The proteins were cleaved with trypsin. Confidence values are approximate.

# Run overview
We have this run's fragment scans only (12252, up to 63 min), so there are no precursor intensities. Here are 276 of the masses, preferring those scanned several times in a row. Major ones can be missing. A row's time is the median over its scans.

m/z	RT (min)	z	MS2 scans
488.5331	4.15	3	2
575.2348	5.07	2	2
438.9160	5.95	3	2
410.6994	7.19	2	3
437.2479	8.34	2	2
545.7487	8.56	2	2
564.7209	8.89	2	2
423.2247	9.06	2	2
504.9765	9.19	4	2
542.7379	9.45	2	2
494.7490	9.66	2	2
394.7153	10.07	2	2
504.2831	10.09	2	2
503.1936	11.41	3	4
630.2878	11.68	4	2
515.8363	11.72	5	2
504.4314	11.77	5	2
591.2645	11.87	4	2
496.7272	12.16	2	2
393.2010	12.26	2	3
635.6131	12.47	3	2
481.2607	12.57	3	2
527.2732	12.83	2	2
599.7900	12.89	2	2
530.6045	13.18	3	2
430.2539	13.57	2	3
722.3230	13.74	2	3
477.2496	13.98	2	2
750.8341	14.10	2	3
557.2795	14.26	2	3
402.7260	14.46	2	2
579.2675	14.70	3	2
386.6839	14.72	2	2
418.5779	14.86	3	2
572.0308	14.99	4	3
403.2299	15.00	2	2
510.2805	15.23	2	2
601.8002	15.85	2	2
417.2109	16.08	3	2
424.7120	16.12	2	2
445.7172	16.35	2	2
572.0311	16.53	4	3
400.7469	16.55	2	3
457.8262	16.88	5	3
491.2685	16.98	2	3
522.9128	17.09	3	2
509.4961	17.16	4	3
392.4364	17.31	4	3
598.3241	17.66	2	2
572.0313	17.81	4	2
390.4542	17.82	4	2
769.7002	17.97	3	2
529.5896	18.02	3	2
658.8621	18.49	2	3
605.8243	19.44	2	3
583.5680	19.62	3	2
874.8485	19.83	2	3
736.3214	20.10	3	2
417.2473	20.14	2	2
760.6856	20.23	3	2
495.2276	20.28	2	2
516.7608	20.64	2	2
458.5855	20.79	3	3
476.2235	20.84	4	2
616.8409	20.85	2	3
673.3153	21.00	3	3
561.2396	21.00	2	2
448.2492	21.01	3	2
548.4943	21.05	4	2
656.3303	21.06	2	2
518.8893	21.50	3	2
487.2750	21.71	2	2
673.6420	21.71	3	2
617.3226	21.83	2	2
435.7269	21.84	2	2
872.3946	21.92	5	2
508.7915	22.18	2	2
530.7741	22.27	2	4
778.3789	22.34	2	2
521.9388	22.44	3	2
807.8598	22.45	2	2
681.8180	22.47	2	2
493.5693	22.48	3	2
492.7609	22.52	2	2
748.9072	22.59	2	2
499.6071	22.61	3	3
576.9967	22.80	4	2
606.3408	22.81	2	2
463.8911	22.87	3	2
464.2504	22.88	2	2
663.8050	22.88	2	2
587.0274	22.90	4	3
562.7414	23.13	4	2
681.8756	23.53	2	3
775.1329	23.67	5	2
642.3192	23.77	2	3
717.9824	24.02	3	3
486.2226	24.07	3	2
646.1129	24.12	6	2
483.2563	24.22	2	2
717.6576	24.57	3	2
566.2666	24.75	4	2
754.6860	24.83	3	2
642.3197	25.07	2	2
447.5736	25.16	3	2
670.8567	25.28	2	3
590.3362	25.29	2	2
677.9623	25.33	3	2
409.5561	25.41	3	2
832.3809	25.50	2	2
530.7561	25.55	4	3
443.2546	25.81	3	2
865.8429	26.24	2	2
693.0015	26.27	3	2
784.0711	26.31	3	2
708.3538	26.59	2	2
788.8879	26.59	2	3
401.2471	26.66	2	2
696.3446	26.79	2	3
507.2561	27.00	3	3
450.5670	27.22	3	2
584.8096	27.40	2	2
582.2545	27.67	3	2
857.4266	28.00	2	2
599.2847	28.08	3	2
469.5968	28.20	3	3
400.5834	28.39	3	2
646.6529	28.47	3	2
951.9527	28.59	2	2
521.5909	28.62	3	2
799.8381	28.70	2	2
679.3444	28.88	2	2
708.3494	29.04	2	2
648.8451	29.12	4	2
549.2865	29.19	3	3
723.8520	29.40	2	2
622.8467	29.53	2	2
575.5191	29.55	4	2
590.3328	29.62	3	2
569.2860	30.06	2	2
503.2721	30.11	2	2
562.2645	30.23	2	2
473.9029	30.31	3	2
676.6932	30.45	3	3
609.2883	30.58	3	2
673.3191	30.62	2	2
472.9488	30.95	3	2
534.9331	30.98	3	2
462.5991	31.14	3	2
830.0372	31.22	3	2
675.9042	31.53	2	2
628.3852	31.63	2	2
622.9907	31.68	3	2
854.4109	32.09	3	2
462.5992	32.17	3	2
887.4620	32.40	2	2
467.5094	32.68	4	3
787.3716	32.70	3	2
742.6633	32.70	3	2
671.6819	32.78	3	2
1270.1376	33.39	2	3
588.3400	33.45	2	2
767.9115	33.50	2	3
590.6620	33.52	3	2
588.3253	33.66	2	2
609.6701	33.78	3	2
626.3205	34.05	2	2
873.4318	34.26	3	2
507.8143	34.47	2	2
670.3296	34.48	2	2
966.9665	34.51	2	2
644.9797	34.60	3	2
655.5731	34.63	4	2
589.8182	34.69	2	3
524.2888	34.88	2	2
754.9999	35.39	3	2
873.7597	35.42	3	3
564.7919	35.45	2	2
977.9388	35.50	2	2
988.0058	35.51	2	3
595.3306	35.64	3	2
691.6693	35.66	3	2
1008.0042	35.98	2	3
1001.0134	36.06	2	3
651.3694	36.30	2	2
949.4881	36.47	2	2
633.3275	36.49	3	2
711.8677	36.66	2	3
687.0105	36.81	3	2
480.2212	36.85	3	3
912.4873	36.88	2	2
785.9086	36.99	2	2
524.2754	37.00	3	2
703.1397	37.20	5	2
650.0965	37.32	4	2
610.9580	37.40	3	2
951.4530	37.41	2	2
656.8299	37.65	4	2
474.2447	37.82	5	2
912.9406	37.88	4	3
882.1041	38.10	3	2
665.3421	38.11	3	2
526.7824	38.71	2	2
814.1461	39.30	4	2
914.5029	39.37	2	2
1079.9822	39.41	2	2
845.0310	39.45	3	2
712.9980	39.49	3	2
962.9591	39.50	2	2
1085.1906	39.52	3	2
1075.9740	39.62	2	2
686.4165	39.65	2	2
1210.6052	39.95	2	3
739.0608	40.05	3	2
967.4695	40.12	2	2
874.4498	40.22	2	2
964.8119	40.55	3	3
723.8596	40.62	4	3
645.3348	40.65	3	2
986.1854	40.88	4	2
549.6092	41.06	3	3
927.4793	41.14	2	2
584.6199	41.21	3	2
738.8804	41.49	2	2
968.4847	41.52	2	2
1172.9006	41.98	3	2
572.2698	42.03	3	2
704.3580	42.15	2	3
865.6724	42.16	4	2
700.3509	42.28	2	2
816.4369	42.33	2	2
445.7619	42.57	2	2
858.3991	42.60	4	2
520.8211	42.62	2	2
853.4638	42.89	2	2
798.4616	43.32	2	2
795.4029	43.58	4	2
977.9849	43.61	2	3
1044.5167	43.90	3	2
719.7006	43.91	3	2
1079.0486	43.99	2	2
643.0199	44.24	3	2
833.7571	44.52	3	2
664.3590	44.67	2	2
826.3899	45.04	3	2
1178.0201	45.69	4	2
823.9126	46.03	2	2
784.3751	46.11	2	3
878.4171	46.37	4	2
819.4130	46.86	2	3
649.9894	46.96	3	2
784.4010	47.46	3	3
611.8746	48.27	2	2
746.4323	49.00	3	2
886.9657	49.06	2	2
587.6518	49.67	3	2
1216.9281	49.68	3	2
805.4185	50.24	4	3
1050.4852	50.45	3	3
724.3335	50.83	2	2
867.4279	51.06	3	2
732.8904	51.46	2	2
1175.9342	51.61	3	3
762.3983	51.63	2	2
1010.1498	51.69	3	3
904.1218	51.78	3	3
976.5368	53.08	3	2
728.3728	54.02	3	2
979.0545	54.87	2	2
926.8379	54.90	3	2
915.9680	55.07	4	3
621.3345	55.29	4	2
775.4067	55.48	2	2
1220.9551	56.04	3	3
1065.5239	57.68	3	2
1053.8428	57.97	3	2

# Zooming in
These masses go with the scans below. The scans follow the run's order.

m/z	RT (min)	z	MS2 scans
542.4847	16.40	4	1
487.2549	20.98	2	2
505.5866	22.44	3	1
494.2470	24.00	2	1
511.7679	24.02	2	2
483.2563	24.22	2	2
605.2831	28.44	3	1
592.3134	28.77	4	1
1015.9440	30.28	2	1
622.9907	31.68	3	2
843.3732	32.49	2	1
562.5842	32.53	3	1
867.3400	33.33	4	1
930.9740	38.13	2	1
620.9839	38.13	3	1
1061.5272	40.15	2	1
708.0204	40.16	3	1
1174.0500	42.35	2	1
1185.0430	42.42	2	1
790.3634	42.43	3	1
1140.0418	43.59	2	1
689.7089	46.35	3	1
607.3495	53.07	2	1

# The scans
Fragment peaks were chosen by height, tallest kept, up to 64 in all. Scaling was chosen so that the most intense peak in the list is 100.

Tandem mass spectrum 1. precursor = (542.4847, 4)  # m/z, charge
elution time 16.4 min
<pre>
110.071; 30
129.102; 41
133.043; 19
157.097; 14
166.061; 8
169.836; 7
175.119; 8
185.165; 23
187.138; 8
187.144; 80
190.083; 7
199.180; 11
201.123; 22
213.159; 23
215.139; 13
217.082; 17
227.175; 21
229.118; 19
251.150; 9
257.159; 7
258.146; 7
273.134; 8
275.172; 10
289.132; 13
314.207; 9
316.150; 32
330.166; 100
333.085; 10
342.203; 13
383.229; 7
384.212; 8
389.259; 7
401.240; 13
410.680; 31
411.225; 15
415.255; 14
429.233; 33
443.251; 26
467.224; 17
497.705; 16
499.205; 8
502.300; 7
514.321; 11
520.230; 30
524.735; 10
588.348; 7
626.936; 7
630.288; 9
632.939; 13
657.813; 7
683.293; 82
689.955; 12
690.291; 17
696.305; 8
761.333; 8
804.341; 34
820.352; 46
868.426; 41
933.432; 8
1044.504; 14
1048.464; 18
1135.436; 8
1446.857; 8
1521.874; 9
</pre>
Peptide call: VGDC[+57.0215]KSEDEVDIHYC[+57.0215]QGR (0.99)
Fragment matches:
- 110.071: imm. H
- 129.102: a2
- 133.043: imm. C(cam)
- 157.097: b2
- 175.119: y1
- 333.085: internal GDC[+57.0215]
- 410.680: y6++
- 467.224: y7++
- 520.230: y4
- 524.735: y8++
- 683.293: y5
- 689.955: y17+++
- 690.291: y17+++ M+1
- 696.305: y11++
- 804.341: y13++
- 820.352: y6
- 933.432: y7
- 1048.464: y8

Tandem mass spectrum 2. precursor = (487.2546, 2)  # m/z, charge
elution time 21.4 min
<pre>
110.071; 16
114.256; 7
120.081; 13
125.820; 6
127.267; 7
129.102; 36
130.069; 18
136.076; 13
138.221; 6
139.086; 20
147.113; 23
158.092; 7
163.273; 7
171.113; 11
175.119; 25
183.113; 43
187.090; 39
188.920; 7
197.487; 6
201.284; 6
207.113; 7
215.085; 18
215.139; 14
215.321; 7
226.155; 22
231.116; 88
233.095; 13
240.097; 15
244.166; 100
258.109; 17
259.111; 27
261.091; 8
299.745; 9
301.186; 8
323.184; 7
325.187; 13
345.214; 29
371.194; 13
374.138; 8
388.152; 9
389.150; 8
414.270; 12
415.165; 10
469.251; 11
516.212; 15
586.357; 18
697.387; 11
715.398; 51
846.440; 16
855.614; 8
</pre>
Peptide call: [+26.0157]-TMEQLTPK (0.85); else another sequence or form (0.15)
Fragment matches:
- 129.102: y1-H2O
- 147.113: y1
- 215.139: internal LT
- 226.155: y2-H2O
- 231.116: a2
- 233.095: internal ME-CO
- 240.097: internal EQ-H2O
- 244.166: y2
- 258.109: internal EQ
- 259.111: b2
- 261.091: internal ME
- 345.214: y3
- 371.194: internal EQL
- 388.152: b3
- 389.150: internal MEQ
- 516.212: b4
- 586.357: y5
- 697.387: y6-H2O
- 715.398: y6
- 846.440: y7

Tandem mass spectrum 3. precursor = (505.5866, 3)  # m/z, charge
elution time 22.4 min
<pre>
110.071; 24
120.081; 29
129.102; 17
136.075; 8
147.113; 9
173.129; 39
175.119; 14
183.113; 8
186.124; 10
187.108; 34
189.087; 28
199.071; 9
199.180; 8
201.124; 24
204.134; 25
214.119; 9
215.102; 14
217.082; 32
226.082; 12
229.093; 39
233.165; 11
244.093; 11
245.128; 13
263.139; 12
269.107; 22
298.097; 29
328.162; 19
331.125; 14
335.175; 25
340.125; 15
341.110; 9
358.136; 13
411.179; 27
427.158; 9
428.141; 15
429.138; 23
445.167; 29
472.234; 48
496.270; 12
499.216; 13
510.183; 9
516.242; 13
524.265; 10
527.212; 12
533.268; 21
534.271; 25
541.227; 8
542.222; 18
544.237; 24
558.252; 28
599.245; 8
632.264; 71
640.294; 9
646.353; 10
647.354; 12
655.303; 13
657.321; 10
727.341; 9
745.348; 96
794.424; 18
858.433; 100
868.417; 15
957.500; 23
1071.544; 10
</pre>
Peptide call: ISENNVIIC[+57.0215]HMGK (0.99)
Fragment matches:
- 110.071: imm. H
- 129.102: y1-H2O
- 147.113: y1
- 173.129: a2
- 183.113: b2-H2O
- 186.124: y2-H2O
- 187.108: y2-NH3
- 189.087: internal SE-CO
- 199.071: internal SE-H2O
- 201.124: b2
- 204.134: y2
- 214.119: internal NV
- 217.082: internal SE
- 226.082: internal EN-H2O
- 229.093: internal NN
- 244.093: internal EN
- 269.107: internal HM
- 298.097: internal C[+57.0215]H
- 328.162: internal NNV
- 331.125: internal SEN
- 335.175: y3
- 340.125: internal ENN-H2O
- 358.136: internal ENN
- 411.179: internal IC[+57.0215]H
- 429.138: internal C[+57.0215]HM
- 445.167: internal SENN
- 472.234: y4
- 524.265: internal IIC[+57.0215]H
- 541.227: b5-NH3
- 542.222: internal IC[+57.0215]HM
- 558.252: b5
- 632.264: y5
- 640.294: b6-NH3
- 657.321: b6
- 745.348: y6
- 858.433: y7
- 957.500: y8
- 1071.544: y9

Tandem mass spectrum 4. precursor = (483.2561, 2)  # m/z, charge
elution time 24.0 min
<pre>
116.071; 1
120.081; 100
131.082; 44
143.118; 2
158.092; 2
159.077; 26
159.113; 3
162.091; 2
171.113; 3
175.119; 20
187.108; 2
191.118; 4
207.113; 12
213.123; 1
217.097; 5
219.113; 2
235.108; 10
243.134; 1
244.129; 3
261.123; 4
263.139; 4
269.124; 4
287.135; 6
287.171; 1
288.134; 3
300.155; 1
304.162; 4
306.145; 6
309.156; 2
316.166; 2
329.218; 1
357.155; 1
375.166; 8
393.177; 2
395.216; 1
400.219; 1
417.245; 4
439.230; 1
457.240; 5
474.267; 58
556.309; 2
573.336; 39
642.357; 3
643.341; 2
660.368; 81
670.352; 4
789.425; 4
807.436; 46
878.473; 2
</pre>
Peptide call: SAFSVGLER (0.99)
Fragment matches:
- 120.081: imm. F
- 131.082: a2
- 143.118: internal GL-CO
- 158.092: y1-NH3
- 159.077: b2
- 159.113: internal SV-CO
- 171.113: internal GL
- 175.119: y1
- 187.108: internal SV
- 191.118: internal AF-CO
- 207.113: internal FS-CO
- 217.097: internal FS-H2O
- 219.113: internal AF
- 235.108: internal FS
- 243.134: internal LE
- 244.129: internal SVG
- 287.135: y2-NH3
- 287.171: y5++
- 288.134: b3-H2O
- 300.155: internal GLE
- 304.162: y2
- 306.145: b3
- 375.166: b4-H2O
- 393.177: b4
- 395.216: y7-H2O++
- 400.219: y3-NH3
- 417.245: y3
- 457.240: y4-NH3
- 474.267: y4
- 556.309: y5-NH3
- 573.336: y5
- 642.357: y6-H2O
- 643.341: y6-NH3
- 660.368: y6
- 789.425: y7-H2O
- 807.436: y7
- 878.473: y8

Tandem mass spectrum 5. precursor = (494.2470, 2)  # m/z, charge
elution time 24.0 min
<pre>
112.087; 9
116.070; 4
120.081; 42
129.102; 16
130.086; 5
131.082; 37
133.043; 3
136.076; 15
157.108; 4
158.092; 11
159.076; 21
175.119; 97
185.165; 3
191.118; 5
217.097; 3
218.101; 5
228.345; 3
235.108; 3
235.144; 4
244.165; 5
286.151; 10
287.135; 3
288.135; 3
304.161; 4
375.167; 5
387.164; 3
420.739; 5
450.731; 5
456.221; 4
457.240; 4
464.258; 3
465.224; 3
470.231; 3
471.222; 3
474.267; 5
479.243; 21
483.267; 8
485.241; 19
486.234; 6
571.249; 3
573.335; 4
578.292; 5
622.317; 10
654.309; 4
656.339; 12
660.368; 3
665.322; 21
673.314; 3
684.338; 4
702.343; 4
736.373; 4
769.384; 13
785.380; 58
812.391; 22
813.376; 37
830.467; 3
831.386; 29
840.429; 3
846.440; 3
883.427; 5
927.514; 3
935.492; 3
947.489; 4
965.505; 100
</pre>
Peptide call: none found

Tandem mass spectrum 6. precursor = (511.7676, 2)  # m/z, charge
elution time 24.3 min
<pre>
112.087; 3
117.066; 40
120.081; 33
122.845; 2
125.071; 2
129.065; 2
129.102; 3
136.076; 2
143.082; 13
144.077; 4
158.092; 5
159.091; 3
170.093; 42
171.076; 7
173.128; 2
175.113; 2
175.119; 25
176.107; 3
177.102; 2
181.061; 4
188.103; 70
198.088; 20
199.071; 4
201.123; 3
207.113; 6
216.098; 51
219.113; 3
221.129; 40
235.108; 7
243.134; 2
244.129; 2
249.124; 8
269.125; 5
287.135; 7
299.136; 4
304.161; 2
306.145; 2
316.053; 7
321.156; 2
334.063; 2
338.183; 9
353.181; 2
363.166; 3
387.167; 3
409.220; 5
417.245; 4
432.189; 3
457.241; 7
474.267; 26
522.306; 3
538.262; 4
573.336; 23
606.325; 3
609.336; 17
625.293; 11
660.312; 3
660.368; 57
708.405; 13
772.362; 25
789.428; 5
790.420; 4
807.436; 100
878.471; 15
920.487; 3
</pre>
Against scan 4, the neutral mass is about 57.02 Da heavier. The peaks in common include scan 4's y1, y2, y3, y4, y5, y6, y7 and y8. Shifted by that mass: that scan's b2 to 216.098, b3 to 363.166.
Peptide call: [+57.0215]-SAFSVGLER (0.80); else another sequence or form (0.20)
Fragment matches:
- 112.087: imm. R-NH3
- 117.066: a1
- 120.081: imm. F
- 158.092: y1-NH3
- 175.119: y1
- 188.103: a2
- 198.088: b2-H2O
- 207.113: internal FS-CO
- 216.098: b2
- 219.113: internal AF
- 235.108: internal FS
- 243.134: internal LE
- 244.129: internal SVG
- 287.135: y2-NH3
- 304.161: y2
- 306.145: internal AFS
- 363.166: b3
- 417.245: y3
- 432.189: b4-H2O
- 457.241: y4-NH3
- 474.267: y4
- 573.336: y5
- 660.368: y6
- 789.428: y7-H2O
- 807.436: y7
- 878.471: y8

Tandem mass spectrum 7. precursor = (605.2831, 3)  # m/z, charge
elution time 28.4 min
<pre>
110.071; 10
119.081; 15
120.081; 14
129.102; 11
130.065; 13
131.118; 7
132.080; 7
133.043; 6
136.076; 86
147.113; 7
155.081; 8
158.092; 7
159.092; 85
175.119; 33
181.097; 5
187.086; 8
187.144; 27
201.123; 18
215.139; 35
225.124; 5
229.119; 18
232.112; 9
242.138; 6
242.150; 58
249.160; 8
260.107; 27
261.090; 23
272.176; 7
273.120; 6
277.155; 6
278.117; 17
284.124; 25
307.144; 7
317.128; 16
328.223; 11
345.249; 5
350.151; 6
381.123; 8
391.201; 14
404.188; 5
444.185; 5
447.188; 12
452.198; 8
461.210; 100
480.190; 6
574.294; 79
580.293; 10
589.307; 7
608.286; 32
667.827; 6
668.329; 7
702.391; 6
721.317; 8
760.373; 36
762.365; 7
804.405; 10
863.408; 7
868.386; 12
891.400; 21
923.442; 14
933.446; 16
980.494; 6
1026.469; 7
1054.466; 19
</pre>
Peptide call: KYC[+57.0215]GVPGEYWLGNDR (0.99)
Fragment matches:
- 133.043: imm. C(cam)
- 136.076: imm. Y
- 155.081: internal PG
- 158.092: y1-NH3
- 159.092: imm. W
- 175.119: y1
- 273.120: y2-NH3
- 284.124: internal PGE
- 317.128: internal C[+57.0215]GV
- 350.151: internal YW
- 381.123: internal YC[+57.0215]G
- 404.188: y3
- 444.185: y4-NH3
- 447.188: internal PGEY
- 452.198: b3
- 461.210: y4
- 480.190: internal YC[+57.0215]GV
- 574.294: y5
- 580.293: a5
- 608.286: b5
- 760.373: y6
- 762.365: b7
- 863.408: a8
- 891.400: b8
- 923.442: y7
- 1026.469: a9
- 1054.466: b9

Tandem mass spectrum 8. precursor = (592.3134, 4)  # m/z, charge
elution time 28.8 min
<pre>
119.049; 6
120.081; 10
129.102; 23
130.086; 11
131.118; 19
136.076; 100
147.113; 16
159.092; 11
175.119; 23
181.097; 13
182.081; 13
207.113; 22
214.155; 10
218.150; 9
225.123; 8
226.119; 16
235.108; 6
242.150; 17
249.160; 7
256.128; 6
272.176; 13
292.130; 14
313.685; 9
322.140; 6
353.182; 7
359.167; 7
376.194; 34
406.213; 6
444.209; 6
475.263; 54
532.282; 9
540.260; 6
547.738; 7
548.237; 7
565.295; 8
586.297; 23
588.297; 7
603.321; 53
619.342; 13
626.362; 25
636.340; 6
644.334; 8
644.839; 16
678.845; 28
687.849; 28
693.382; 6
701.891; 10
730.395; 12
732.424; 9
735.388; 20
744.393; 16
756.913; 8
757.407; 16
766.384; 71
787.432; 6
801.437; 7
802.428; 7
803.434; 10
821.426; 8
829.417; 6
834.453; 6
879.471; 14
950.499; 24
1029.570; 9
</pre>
Peptide call: WLQHKPGQSPQSLIYQVSNR (0.99)
Fragment matches:
- 136.076: imm. Y
- 159.092: imm. W
- 175.119: y1
- 214.155: internal LQ-CO
- 226.119: internal PQ
- 242.150: internal LQ
- 272.176: a2
- 292.130: internal YQ
- 359.167: y3-NH3
- 376.194: y3
- 475.263: y4
- 565.295: b4
- 586.297: y5-NH3
- 603.321: y5
- 644.334: b11++
- 678.845: b12-H2O++
- 687.849: b12++
- 693.382: b5
- 735.388: b13-H2O++
- 744.393: b13++
- 766.384: y6
- 879.471: y7
Probably mixed in: AYSMLTITER, charge 2, m/z 592.80; its peaks: b2 235.108, b3 322.140, y5 619.342, y6 732.424, y8 950.499

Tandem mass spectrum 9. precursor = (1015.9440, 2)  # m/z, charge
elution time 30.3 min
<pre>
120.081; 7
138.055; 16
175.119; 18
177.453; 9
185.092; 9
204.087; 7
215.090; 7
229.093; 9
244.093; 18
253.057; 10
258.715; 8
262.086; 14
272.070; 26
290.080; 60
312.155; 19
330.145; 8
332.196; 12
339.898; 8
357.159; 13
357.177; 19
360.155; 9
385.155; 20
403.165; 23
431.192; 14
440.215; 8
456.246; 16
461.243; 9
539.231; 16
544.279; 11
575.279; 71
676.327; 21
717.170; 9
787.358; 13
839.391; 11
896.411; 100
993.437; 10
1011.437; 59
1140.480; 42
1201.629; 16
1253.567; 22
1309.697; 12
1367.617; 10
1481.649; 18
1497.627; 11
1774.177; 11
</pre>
Peptide call: EC[+57.0215]IFNNLEN[+0.9840]GYTPSSER (0.99)
Fragment matches:
- 120.081: imm. F
- 175.119: y1
- 185.092: internal PS
- 229.093: internal NN
- 262.086: a2
- 272.070: b2-H2O
- 290.080: b2
- 357.177: internal NLE
- 385.155: b3-H2O
- 403.165: b3
- 575.279: y5
- 676.327: y6
- 839.391: y7
- 896.411: y8
- 993.437: y9-H2O
- 1011.437: y9
- 1140.480: y10
- 1253.567: y11
- 1367.617: y12
- 1481.649: y13

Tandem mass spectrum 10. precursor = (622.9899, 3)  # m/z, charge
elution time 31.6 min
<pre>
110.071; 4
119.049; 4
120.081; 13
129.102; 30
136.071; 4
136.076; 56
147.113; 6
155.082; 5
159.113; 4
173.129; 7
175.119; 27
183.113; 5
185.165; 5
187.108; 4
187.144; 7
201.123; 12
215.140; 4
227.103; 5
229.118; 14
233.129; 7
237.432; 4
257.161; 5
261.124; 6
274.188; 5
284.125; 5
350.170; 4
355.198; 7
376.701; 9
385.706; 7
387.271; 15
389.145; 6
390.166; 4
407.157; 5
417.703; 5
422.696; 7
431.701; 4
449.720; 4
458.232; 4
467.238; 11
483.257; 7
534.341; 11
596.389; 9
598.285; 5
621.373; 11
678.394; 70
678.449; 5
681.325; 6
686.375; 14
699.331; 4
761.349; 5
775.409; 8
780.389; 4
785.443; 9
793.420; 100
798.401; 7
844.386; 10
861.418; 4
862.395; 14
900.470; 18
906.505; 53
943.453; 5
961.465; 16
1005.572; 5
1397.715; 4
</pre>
Peptide call: YPEKQDTVIDGSFIVR (0.50); else YPEKQDTVLDGSFIVR (0.50)
Fragment matches (first sequence):
- 120.081: imm. F
- 136.076: imm. Y
- 173.129: internal TV-CO
- 175.119: y1
- 183.113: internal TV-H2O
- 201.123: internal TV
- 227.103: internal PE
- 229.118: internal ID
- 233.129: a2
- 257.161: y2-NH3
- 261.124: b2
- 274.188: y2
- 355.198: internal PEK
- 387.271: y3
- 390.166: b3
- 407.157: internal DGSF
- 422.696: b7-H2O++
- 431.701: b7++
- 483.257: internal PEKQ
- 534.341: y4
- 598.285: internal PEKQD
- 621.373: y5
- 678.394: y6
- 699.331: internal PEKQDT
- 761.349: b6
- 775.409: y7-H2O
- 793.420: y7
- 844.386: b7-H2O
- 862.395: b7
- 906.505: y8
- 943.453: b8-H2O
- 961.465: b8
- 1005.572: y9

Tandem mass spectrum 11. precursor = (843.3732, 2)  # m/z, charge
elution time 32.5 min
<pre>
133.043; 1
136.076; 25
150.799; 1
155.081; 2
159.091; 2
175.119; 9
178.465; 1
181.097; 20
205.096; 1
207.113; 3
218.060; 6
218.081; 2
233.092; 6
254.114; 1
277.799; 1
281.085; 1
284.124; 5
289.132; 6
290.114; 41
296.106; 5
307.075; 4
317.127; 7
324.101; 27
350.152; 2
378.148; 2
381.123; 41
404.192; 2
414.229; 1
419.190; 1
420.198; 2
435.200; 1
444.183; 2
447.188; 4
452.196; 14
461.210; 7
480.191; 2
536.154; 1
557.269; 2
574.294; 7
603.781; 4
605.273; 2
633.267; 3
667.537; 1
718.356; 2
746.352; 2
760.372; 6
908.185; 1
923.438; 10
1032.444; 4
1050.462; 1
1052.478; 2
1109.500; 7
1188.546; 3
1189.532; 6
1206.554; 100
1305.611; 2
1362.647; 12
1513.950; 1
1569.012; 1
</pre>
Compared with scan 7, the neutral mass is about 128.10 Da lighter. The peaks in common include that scan's y1, y3, y4, y5, y6 and y7. Moved by the same mass: scan 7's b3 to 324.101 (b2 here), b5 to 480.191 (b4 here).
Peptide call: YC[+57.0215]GVPGEYWLGNDR (0.99)
Fragment matches:
- 133.043: imm. C(cam)
- 136.076: imm. Y
- 155.081: internal PG
- 159.091: imm. W
- 175.119: y1
- 218.060: internal C[+57.0215]G
- 284.124: internal PGE
- 296.106: a2
- 317.127: internal C[+57.0215]GV
- 324.101: b2
- 350.152: internal YW
- 381.123: b3
- 404.192: y3
- 444.183: y4-NH3
- 447.188: internal PGEY
- 452.196: a4
- 461.210: y4
- 480.191: b4
- 557.269: y5-NH3
- 574.294: y5
- 603.781: y10++
- 633.267: internal PGEYW
- 746.352: internal PGEYWL
- 760.372: y6
- 923.438: y7
- 1052.478: y8
- 1109.500: y9
- 1188.546: y10-H2O
- 1189.532: y10-NH3
- 1206.554: y10
- 1305.611: y11
- 1362.647: y12

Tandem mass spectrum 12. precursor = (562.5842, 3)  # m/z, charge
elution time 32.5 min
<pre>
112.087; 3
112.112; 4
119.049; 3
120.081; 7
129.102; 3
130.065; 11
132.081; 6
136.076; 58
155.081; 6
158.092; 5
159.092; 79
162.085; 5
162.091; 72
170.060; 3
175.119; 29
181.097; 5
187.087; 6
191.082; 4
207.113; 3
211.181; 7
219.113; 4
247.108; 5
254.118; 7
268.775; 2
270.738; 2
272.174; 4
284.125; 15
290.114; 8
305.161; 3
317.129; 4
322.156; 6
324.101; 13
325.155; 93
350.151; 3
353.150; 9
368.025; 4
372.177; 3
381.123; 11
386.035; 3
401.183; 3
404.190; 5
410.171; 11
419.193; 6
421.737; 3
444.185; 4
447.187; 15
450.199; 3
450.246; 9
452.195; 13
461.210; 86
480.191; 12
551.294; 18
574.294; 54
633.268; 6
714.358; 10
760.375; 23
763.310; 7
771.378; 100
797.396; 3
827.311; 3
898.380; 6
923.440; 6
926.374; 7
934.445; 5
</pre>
The same neutral mass as scan 11, in a different charge state and at about the same time. Recurring here: that scan's b3, b4, y1, y3, y4, y5, y6 and y7.
Peptide call: YC[+57.0215]GVPGEYWLGNDR (0.99)
Fragment matches:
- 112.087: imm. R-NH3
- 136.076: imm. Y
- 155.081: internal PG
- 158.092: y1-NH3
- 159.092: imm. W
- 175.119: y1
- 284.125: internal PGE
- 317.129: internal C[+57.0215]GV
- 322.156: internal YW-CO
- 324.101: b2
- 350.151: internal YW
- 372.177: y6-NH3++
- 381.123: b3
- 404.190: y3
- 444.185: y4-NH3
- 447.187: internal PGEY
- 452.195: a4
- 461.210: y4
- 480.191: b4
- 574.294: y5
- 633.268: internal PGEYW
- 760.375: y6
- 763.310: b7
- 898.380: a8
- 923.440: y7
- 926.374: b8

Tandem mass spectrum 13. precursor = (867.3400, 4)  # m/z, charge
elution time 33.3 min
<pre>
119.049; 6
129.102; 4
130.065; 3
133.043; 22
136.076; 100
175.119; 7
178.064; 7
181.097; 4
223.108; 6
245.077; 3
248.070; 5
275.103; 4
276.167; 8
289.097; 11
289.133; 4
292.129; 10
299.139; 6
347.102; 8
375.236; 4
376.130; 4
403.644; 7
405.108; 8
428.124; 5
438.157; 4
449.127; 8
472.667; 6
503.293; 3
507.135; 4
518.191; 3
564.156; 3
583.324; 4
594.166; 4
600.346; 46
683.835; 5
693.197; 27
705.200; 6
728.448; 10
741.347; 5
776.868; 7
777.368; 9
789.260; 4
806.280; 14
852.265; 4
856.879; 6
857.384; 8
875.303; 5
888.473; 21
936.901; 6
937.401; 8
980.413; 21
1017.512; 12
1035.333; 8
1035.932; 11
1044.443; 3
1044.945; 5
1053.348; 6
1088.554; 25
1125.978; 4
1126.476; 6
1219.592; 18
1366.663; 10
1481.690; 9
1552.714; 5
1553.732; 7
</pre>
Peptide call: C[+57.0215]QC[+57.0215]DELC[+57.0215]SYYQSC[+57.0215]C[+57.0215]ADFMAEC[+57.0215]KPQVTR (0.99)
Fragment matches:
- 133.043: a1
- 136.076: imm. Y
- 175.119: y1
- 245.077: internal DE
- 248.070: internal C[+57.0215]S
- 276.167: y2
- 289.097: b2
- 289.133: internal C[+57.0215]K
- 292.129: internal YQ
- 347.102: internal C[+57.0215]AD
- 375.236: y3
- 376.130: internal QSC[+57.0215]
- 405.108: internal C[+57.0215]DE
- 449.127: b3
- 503.293: y4
- 507.135: internal C[+57.0215]C[+57.0215]AD
- 518.191: internal C[+57.0215]DEL
- 564.156: b4
- 583.324: y5-NH3
- 600.346: y5
- 683.835: y11++
- 693.197: b5
- 728.448: y6
- 741.347: y12++
- 776.868: y13++
- 777.368: y13++ M+1
- 789.260: b6-NH3
- 806.280: b6
- 856.879: y14++
- 857.384: y14++ M+1
- 888.473: y7
- 936.901: y15++
- 937.401: y15++ M+1
- 980.413: y16++
- 1017.512: y8
- 1035.333: b8-H2O
- 1035.932: y17-NH3++
- 1044.443: y17++
- 1044.945: y17++ M+1
- 1053.348: b8
- 1088.554: y9
- 1125.978: y18++
- 1126.476: y18++ M+1
- 1219.592: y10
- 1366.663: y11
- 1481.690: y12
- 1552.714: y13

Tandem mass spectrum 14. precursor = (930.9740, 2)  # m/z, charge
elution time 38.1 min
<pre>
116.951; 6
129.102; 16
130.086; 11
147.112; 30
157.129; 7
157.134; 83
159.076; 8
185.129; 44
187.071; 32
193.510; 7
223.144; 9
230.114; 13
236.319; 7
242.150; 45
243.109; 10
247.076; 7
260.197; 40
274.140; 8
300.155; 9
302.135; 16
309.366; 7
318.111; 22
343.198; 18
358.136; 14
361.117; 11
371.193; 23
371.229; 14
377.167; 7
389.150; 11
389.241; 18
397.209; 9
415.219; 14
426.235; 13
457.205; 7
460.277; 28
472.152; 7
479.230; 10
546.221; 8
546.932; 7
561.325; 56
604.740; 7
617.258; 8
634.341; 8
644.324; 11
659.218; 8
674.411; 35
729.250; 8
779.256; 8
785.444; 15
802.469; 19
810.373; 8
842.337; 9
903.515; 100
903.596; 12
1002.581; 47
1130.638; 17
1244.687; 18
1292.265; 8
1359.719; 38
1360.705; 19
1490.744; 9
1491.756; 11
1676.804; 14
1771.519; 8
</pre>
Peptide call: AIGEMDNQVTQLTAELK (0.99)
Fragment matches:
- 129.102: y1-H2O
- 130.086: y1-NH3
- 147.112: y1
- 157.134: a2
- 159.076: internal GE-CO
- 185.129: b2
- 187.071: internal GE
- 230.114: internal TQ
- 242.150: b3
- 243.109: internal NQ
- 247.076: internal MD
- 260.197: y2
- 300.155: internal IGE
- 302.135: internal TAE
- 318.111: internal GEM
- 343.198: a4
- 358.136: internal DNQ
- 361.117: internal MDN
- 371.193: b4
- 371.229: y3-H2O
- 389.241: y3
- 415.219: internal LTAE
- 457.205: internal DNQV
- 460.277: y4
- 561.325: y5
- 617.258: b6
- 674.411: y6
- 785.444: y7-NH3
- 802.469: y7
- 842.337: b8-NH3
- 903.515: y8
- 1002.581: y9
- 1130.638: y10
- 1244.687: y11
- 1359.719: y12
- 1490.744: y13
- 1491.756: y13 M+1
- 1676.804: y15

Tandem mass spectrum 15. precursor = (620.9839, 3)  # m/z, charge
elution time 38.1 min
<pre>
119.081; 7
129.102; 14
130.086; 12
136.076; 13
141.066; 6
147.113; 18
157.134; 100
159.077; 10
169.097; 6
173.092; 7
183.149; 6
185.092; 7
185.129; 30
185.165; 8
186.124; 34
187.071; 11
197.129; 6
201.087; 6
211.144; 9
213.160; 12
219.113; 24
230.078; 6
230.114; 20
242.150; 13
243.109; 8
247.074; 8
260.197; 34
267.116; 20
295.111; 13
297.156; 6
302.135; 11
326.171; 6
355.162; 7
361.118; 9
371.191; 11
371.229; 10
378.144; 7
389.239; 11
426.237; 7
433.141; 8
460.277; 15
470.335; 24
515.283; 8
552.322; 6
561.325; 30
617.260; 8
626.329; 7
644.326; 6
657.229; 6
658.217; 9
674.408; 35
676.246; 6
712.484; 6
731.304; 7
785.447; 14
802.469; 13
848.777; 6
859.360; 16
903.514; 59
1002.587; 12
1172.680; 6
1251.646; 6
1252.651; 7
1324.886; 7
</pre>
The same neutral mass as scan 14, in a different charge state and at about the same time. The peaks in common include that scan's y2, y3, y4, y5, y6, y7, y8 and y9.
Peptide call: AIGEMDNQVTQLTAELK (0.99)
Fragment matches:
- 129.102: y1-H2O
- 130.086: y1-NH3
- 147.113: y1
- 157.134: a2
- 159.077: internal GE-CO
- 173.092: internal TA
- 185.129: b2
- 187.071: internal GE
- 201.087: internal AE
- 230.078: internal DN
- 230.114: internal TQ
- 242.150: b3
- 243.109: internal NQ
- 247.074: internal MD
- 260.197: y2
- 302.135: internal TAE
- 361.118: internal MDN
- 371.191: b4
- 371.229: y3-H2O
- 389.239: y3
- 433.141: internal GEMD
- 460.277: y4
- 561.325: y5
- 617.260: b6
- 674.408: y6
- 731.304: b7
- 785.447: y7-NH3
- 802.469: y7
- 859.360: b8
- 903.514: y8
- 1002.587: y9

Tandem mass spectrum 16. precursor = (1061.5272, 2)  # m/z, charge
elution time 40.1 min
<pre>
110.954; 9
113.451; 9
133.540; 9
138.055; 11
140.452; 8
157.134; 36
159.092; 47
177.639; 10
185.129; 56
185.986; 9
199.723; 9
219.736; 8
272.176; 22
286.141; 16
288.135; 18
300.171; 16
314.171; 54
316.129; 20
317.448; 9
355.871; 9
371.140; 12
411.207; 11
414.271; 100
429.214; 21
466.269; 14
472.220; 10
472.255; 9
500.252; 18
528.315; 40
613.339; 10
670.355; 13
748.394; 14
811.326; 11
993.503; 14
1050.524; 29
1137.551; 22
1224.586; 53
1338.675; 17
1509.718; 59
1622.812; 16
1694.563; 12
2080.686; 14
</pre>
Peptide call: ALEWLGDISSGGSTGYNPGLK (0.99)
Fragment matches:
- 157.134: a2
- 159.092: imm. W
- 185.129: b2
- 272.176: internal WL-CO
- 286.141: internal LGD
- 288.135: internal EW-CO
- 300.171: internal WL
- 314.171: b3
- 316.129: internal EW
- 414.271: y4
- 429.214: internal LEW
- 472.220: internal WLGD
- 472.255: a4
- 500.252: b4
- 528.315: y5
- 613.339: b5
- 670.355: b6
- 748.394: y7
- 993.503: y10
- 1050.524: y11
- 1137.551: y12
- 1224.586: y13
- 1509.718: y16
- 1622.812: y17

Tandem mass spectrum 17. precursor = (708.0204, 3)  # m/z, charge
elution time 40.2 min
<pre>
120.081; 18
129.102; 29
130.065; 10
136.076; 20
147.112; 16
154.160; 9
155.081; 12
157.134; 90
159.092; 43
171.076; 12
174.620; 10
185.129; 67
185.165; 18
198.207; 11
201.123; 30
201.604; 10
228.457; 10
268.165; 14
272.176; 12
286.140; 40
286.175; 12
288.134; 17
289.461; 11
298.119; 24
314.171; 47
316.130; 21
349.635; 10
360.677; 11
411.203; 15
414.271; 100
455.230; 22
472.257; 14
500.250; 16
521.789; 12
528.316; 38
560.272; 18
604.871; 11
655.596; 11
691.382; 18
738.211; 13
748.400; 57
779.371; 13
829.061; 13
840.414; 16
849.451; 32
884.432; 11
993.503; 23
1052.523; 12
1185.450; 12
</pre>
The same neutral mass as scan 16, in a different charge state and at about the same time. The peaks in common include scan 16's b2, b3, b4, y4, y5, y7 and y10.
Peptide call: ALEWLGDISSGGSTGYNPGLK (0.99)
Fragment matches:
- 129.102: y1-H2O
- 136.076: imm. Y
- 147.112: y1
- 155.081: internal PG
- 157.134: a2
- 159.092: imm. W
- 185.129: b2
- 201.123: internal IS
- 268.165: internal PGL
- 286.140: internal LGD
- 286.175: a3
- 288.134: internal EW-CO
- 298.119: internal EW-H2O
- 314.171: b3
- 316.130: internal EW
- 414.271: y4
- 472.257: a4
- 500.250: b4
- 528.316: y5
- 560.272: y12-H2O++
- 691.382: y6
- 748.400: y7
- 849.451: y8
- 993.503: y10

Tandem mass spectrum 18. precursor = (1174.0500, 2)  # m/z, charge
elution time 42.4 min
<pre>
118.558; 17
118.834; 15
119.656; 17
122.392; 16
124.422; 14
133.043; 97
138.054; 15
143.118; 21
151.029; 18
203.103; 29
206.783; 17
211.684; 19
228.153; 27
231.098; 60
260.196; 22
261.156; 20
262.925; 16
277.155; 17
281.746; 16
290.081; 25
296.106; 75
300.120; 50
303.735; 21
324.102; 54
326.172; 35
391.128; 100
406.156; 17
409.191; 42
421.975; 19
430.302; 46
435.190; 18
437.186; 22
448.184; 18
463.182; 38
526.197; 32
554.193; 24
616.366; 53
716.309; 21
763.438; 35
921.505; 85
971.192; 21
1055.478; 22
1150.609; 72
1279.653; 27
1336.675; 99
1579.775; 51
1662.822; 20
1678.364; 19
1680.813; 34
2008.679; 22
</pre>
Peptide call: TEC[+57.0215]YITGWGETQGTFGEGLLK (0.99)
Fragment matches:
- 133.043: imm. C(cam)
- 203.103: a2
- 231.098: b2
- 260.196: y2
- 277.155: internal YI
- 290.081: internal EC[+57.0215]
- 296.106: internal C[+57.0215]Y-CO
- 324.102: internal C[+57.0215]Y
- 391.128: b3
- 430.302: y4
- 435.190: internal TFGE
- 437.186: internal C[+57.0215]YI
- 526.197: a4
- 554.193: b4
- 616.366: y6
- 763.438: y7
- 921.505: y9
- 1150.609: y11
- 1279.653: y12
- 1336.675: y13
- 1579.775: y15
- 1662.822: y16-H2O
- 1680.813: y16

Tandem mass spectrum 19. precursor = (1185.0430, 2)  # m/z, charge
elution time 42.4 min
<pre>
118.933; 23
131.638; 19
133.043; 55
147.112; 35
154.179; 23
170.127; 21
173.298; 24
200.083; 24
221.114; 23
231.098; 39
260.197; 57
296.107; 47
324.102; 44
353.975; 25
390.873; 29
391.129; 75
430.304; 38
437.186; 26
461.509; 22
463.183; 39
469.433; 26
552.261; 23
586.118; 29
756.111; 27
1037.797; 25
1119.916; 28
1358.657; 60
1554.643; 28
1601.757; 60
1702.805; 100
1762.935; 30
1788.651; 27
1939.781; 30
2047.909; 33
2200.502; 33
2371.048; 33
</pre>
Peptide call: TEC[+57.0215]YITGWGETQGTFGEGLLK plus a sodium ion in place of a proton (+21.982 Da), site not determined (0.40); else another sequence or form (0.60)
Fragment matches:
- 133.043: imm. C(cam)
- 147.112: y1
- 231.098: b2
- 260.197: y2
- 391.129: b3
- 430.304: y4
- 437.186: internal C[+57.0215]YI
- 1358.657: y13
- 1601.757: y15
- 1702.805: y16
- 1939.781: b17

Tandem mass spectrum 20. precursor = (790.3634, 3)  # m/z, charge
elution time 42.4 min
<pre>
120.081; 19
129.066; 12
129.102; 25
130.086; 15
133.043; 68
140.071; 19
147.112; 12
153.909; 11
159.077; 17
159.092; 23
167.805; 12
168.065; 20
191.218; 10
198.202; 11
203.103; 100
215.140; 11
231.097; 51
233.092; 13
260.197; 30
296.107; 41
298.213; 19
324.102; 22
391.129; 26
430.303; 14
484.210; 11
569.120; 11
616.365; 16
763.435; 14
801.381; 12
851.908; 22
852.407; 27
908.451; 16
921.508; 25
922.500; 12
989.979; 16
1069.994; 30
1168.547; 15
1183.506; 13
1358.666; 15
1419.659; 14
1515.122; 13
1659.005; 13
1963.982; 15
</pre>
Relative to scan 18, this peptide measures about 21.98 Da heavier. Recurring here: that scan's b2, b3, y2, y4, y6, y7 and y9. Moved by the same mass: scan 18's y13 to 1358.666.
Peptide call: TEC[+57.0215]YITGWGETQGTFGEGLLK + a sodium ion in place of a proton (+21.982 Da) (site open) (0.90)
Fragment matches:
- 120.081: imm. F
- 129.102: y1-H2O
- 130.086: y1-NH3
- 133.043: imm. C(cam)
- 147.112: y1
- 159.077: internal TG
- 159.092: imm. W
- 203.103: a2
- 215.140: internal IT
- 231.097: b2
- 260.197: y2
- 296.107: internal C[+57.0215]Y-CO
- 324.102: internal C[+57.0215]Y
- 391.129: b3
- 430.303: y4
- 616.365: y6
- 763.435: y7
- 801.381: y15++
- 851.908: y16++
- 852.407: y16++ M+1
- 908.451: y17++
- 921.508: y9
- 989.979: y18++
- 1069.994: y19++
- 1358.666: y13

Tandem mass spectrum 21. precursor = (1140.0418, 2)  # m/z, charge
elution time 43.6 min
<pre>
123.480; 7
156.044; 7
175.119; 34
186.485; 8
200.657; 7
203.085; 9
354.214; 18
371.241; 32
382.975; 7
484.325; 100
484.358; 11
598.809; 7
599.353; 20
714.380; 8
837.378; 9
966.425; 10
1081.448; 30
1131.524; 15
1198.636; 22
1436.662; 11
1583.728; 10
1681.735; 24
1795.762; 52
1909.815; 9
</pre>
Peptide call: AMELLQEEDLIEEDDIPVR, carrying a sodium ion in place of a proton (+21.982 Da) at an undetermined site (0.90)
Fragment matches:
- 175.119: y1
- 203.085: b2
- 354.214: y3-NH3
- 371.241: y3
- 484.325: y4
- 599.353: y5
- 714.380: y6
- 837.378: b7
- 966.425: b8
- 1081.448: b9
- 1131.524: prec-NH3++
- 1198.636: y10
- 1436.662: b12
- 1795.762: b15

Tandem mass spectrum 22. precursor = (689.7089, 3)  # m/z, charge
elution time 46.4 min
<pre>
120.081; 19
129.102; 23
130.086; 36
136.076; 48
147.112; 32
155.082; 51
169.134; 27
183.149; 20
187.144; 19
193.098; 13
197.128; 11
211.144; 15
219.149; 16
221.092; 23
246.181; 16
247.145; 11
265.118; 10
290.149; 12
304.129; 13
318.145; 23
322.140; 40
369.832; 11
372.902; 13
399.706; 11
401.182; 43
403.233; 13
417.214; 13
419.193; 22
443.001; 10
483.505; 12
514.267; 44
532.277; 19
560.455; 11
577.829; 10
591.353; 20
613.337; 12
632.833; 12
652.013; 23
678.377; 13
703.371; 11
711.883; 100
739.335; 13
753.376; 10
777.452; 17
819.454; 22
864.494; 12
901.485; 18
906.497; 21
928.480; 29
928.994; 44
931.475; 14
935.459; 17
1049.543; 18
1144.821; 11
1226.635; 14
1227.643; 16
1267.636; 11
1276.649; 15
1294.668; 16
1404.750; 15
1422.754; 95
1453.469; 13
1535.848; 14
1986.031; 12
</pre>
Peptide call: IPGYTIPVANIEVSPFTVK with a sodium ion in place of a proton (+21.982 Da); the site is not settled (0.90)
Fragment matches:
- 120.081: imm. F
- 129.102: y1-H2O
- 130.086: y1-NH3
- 136.076: imm. Y
- 147.112: y1
- 155.082: internal PG
- 169.134: internal PV-CO
- 183.149: a2
- 193.098: internal GY-CO
- 197.128: internal PV
- 211.144: b2
- 221.092: internal GY
- 246.181: y2
- 265.118: internal YT
- 304.129: internal GYT-H2O
- 318.145: internal PGY
- 322.140: internal GYT
- 419.193: internal PGYT
- 514.267: b5-H2O
- 532.277: b5
- 591.353: y5
- 652.013: y18+++
- 678.377: y6
- 703.371: y13-NH3++
- 711.883: y13++
- 777.452: y7
- 928.480: y8
- 928.994: y17++
- 1226.635: y11
- 1227.643: y11 M+1
- 1404.750: y13-H2O
- 1422.754: y13
- 1535.848: y14

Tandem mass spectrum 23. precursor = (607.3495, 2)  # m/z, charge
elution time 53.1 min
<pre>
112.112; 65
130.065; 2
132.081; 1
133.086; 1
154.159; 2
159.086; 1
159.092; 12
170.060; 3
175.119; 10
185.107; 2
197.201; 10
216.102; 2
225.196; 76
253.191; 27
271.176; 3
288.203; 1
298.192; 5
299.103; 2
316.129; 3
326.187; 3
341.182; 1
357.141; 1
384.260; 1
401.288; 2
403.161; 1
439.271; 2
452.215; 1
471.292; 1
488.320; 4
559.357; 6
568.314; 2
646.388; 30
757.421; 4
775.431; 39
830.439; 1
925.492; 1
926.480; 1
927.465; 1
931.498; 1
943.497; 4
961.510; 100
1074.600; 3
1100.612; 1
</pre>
Peptide call: [+26.0157]-ILWESASLLR (0.85); else another sequence or form (0.15)
Fragment matches:
- 112.112: a1
- 159.092: imm. W
- 175.119: y1
- 225.196: a2
- 253.191: b2
- 271.176: y2-NH3
- 288.203: y2
- 316.129: internal WE
- 384.260: y3-NH3
- 401.288: y3
- 403.161: internal WES
- 439.271: b3
- 471.292: y4-NH3
- 488.320: y4
- 559.357: y5
- 568.314: b4
- 646.388: y6
- 757.421: y7-H2O
- 775.431: y7
- 943.497: y8-H2O
- 961.510: y8
- 1074.600: y9

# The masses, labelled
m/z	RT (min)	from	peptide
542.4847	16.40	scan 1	VGDC[+57.0215]KSEDEVDIHYC[+57.0215]QGR
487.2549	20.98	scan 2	[+26.0157]-TMEQLTPK
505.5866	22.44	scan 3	ISENNVIIC[+57.0215]HMGK
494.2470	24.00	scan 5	unknown
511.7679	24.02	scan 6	[+57.0215]-SAFSVGLER (uncertain)
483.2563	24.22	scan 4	SAFSVGLER
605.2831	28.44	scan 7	KYC[+57.0215]GVPGEYWLGNDR
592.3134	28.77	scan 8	WLQHKPGQSPQSLIYQVSNR
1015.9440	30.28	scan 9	EC[+57.0215]IFNNLEN[+0.9840]GYTPSSER
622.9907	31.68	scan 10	YPEKQDTVIDGSFIVR (I or L uncertain)
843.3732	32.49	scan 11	YC[+57.0215]GVPGEYWLGNDR
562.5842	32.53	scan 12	YC[+57.0215]GVPGEYWLGNDR
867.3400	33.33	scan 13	C[+57.0215]QC[+57.0215]DELC[+57.0215]SYYQSC[+57.0215]C[+57.0215]ADFMAEC[+57.0215]KPQVTR
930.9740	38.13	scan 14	AIGEMDNQVTQLTAELK
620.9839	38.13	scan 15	AIGEMDNQVTQLTAELK
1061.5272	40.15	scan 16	ALEWLGDISSGGSTGYNPGLK
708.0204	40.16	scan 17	ALEWLGDISSGGSTGYNPGLK
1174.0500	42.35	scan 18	TEC[+57.0215]YITGWGETQGTFGEGLLK
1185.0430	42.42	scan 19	TEC[+57.0215]YITGWGETQGTFGEGLLK with a sodium ion in place of a proton (+21.982 Da); the site is not settled (only a guess)
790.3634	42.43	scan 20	TEC[+57.0215]YITGWGETQGTFGEGLLK, carrying a sodium ion in place of a proton (+21.982 Da) at an undetermined site
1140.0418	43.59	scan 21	AMELLQEEDLIEEDDIPVR + a sodium ion in place of a proton (+21.982 Da) (site open)
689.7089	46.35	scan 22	IPGYTIPVANIEVSPFTVK with a sodium ion in place of a proton (+21.982 Da); the site is not settled
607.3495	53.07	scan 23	[+26.0157]-ILWESASLLR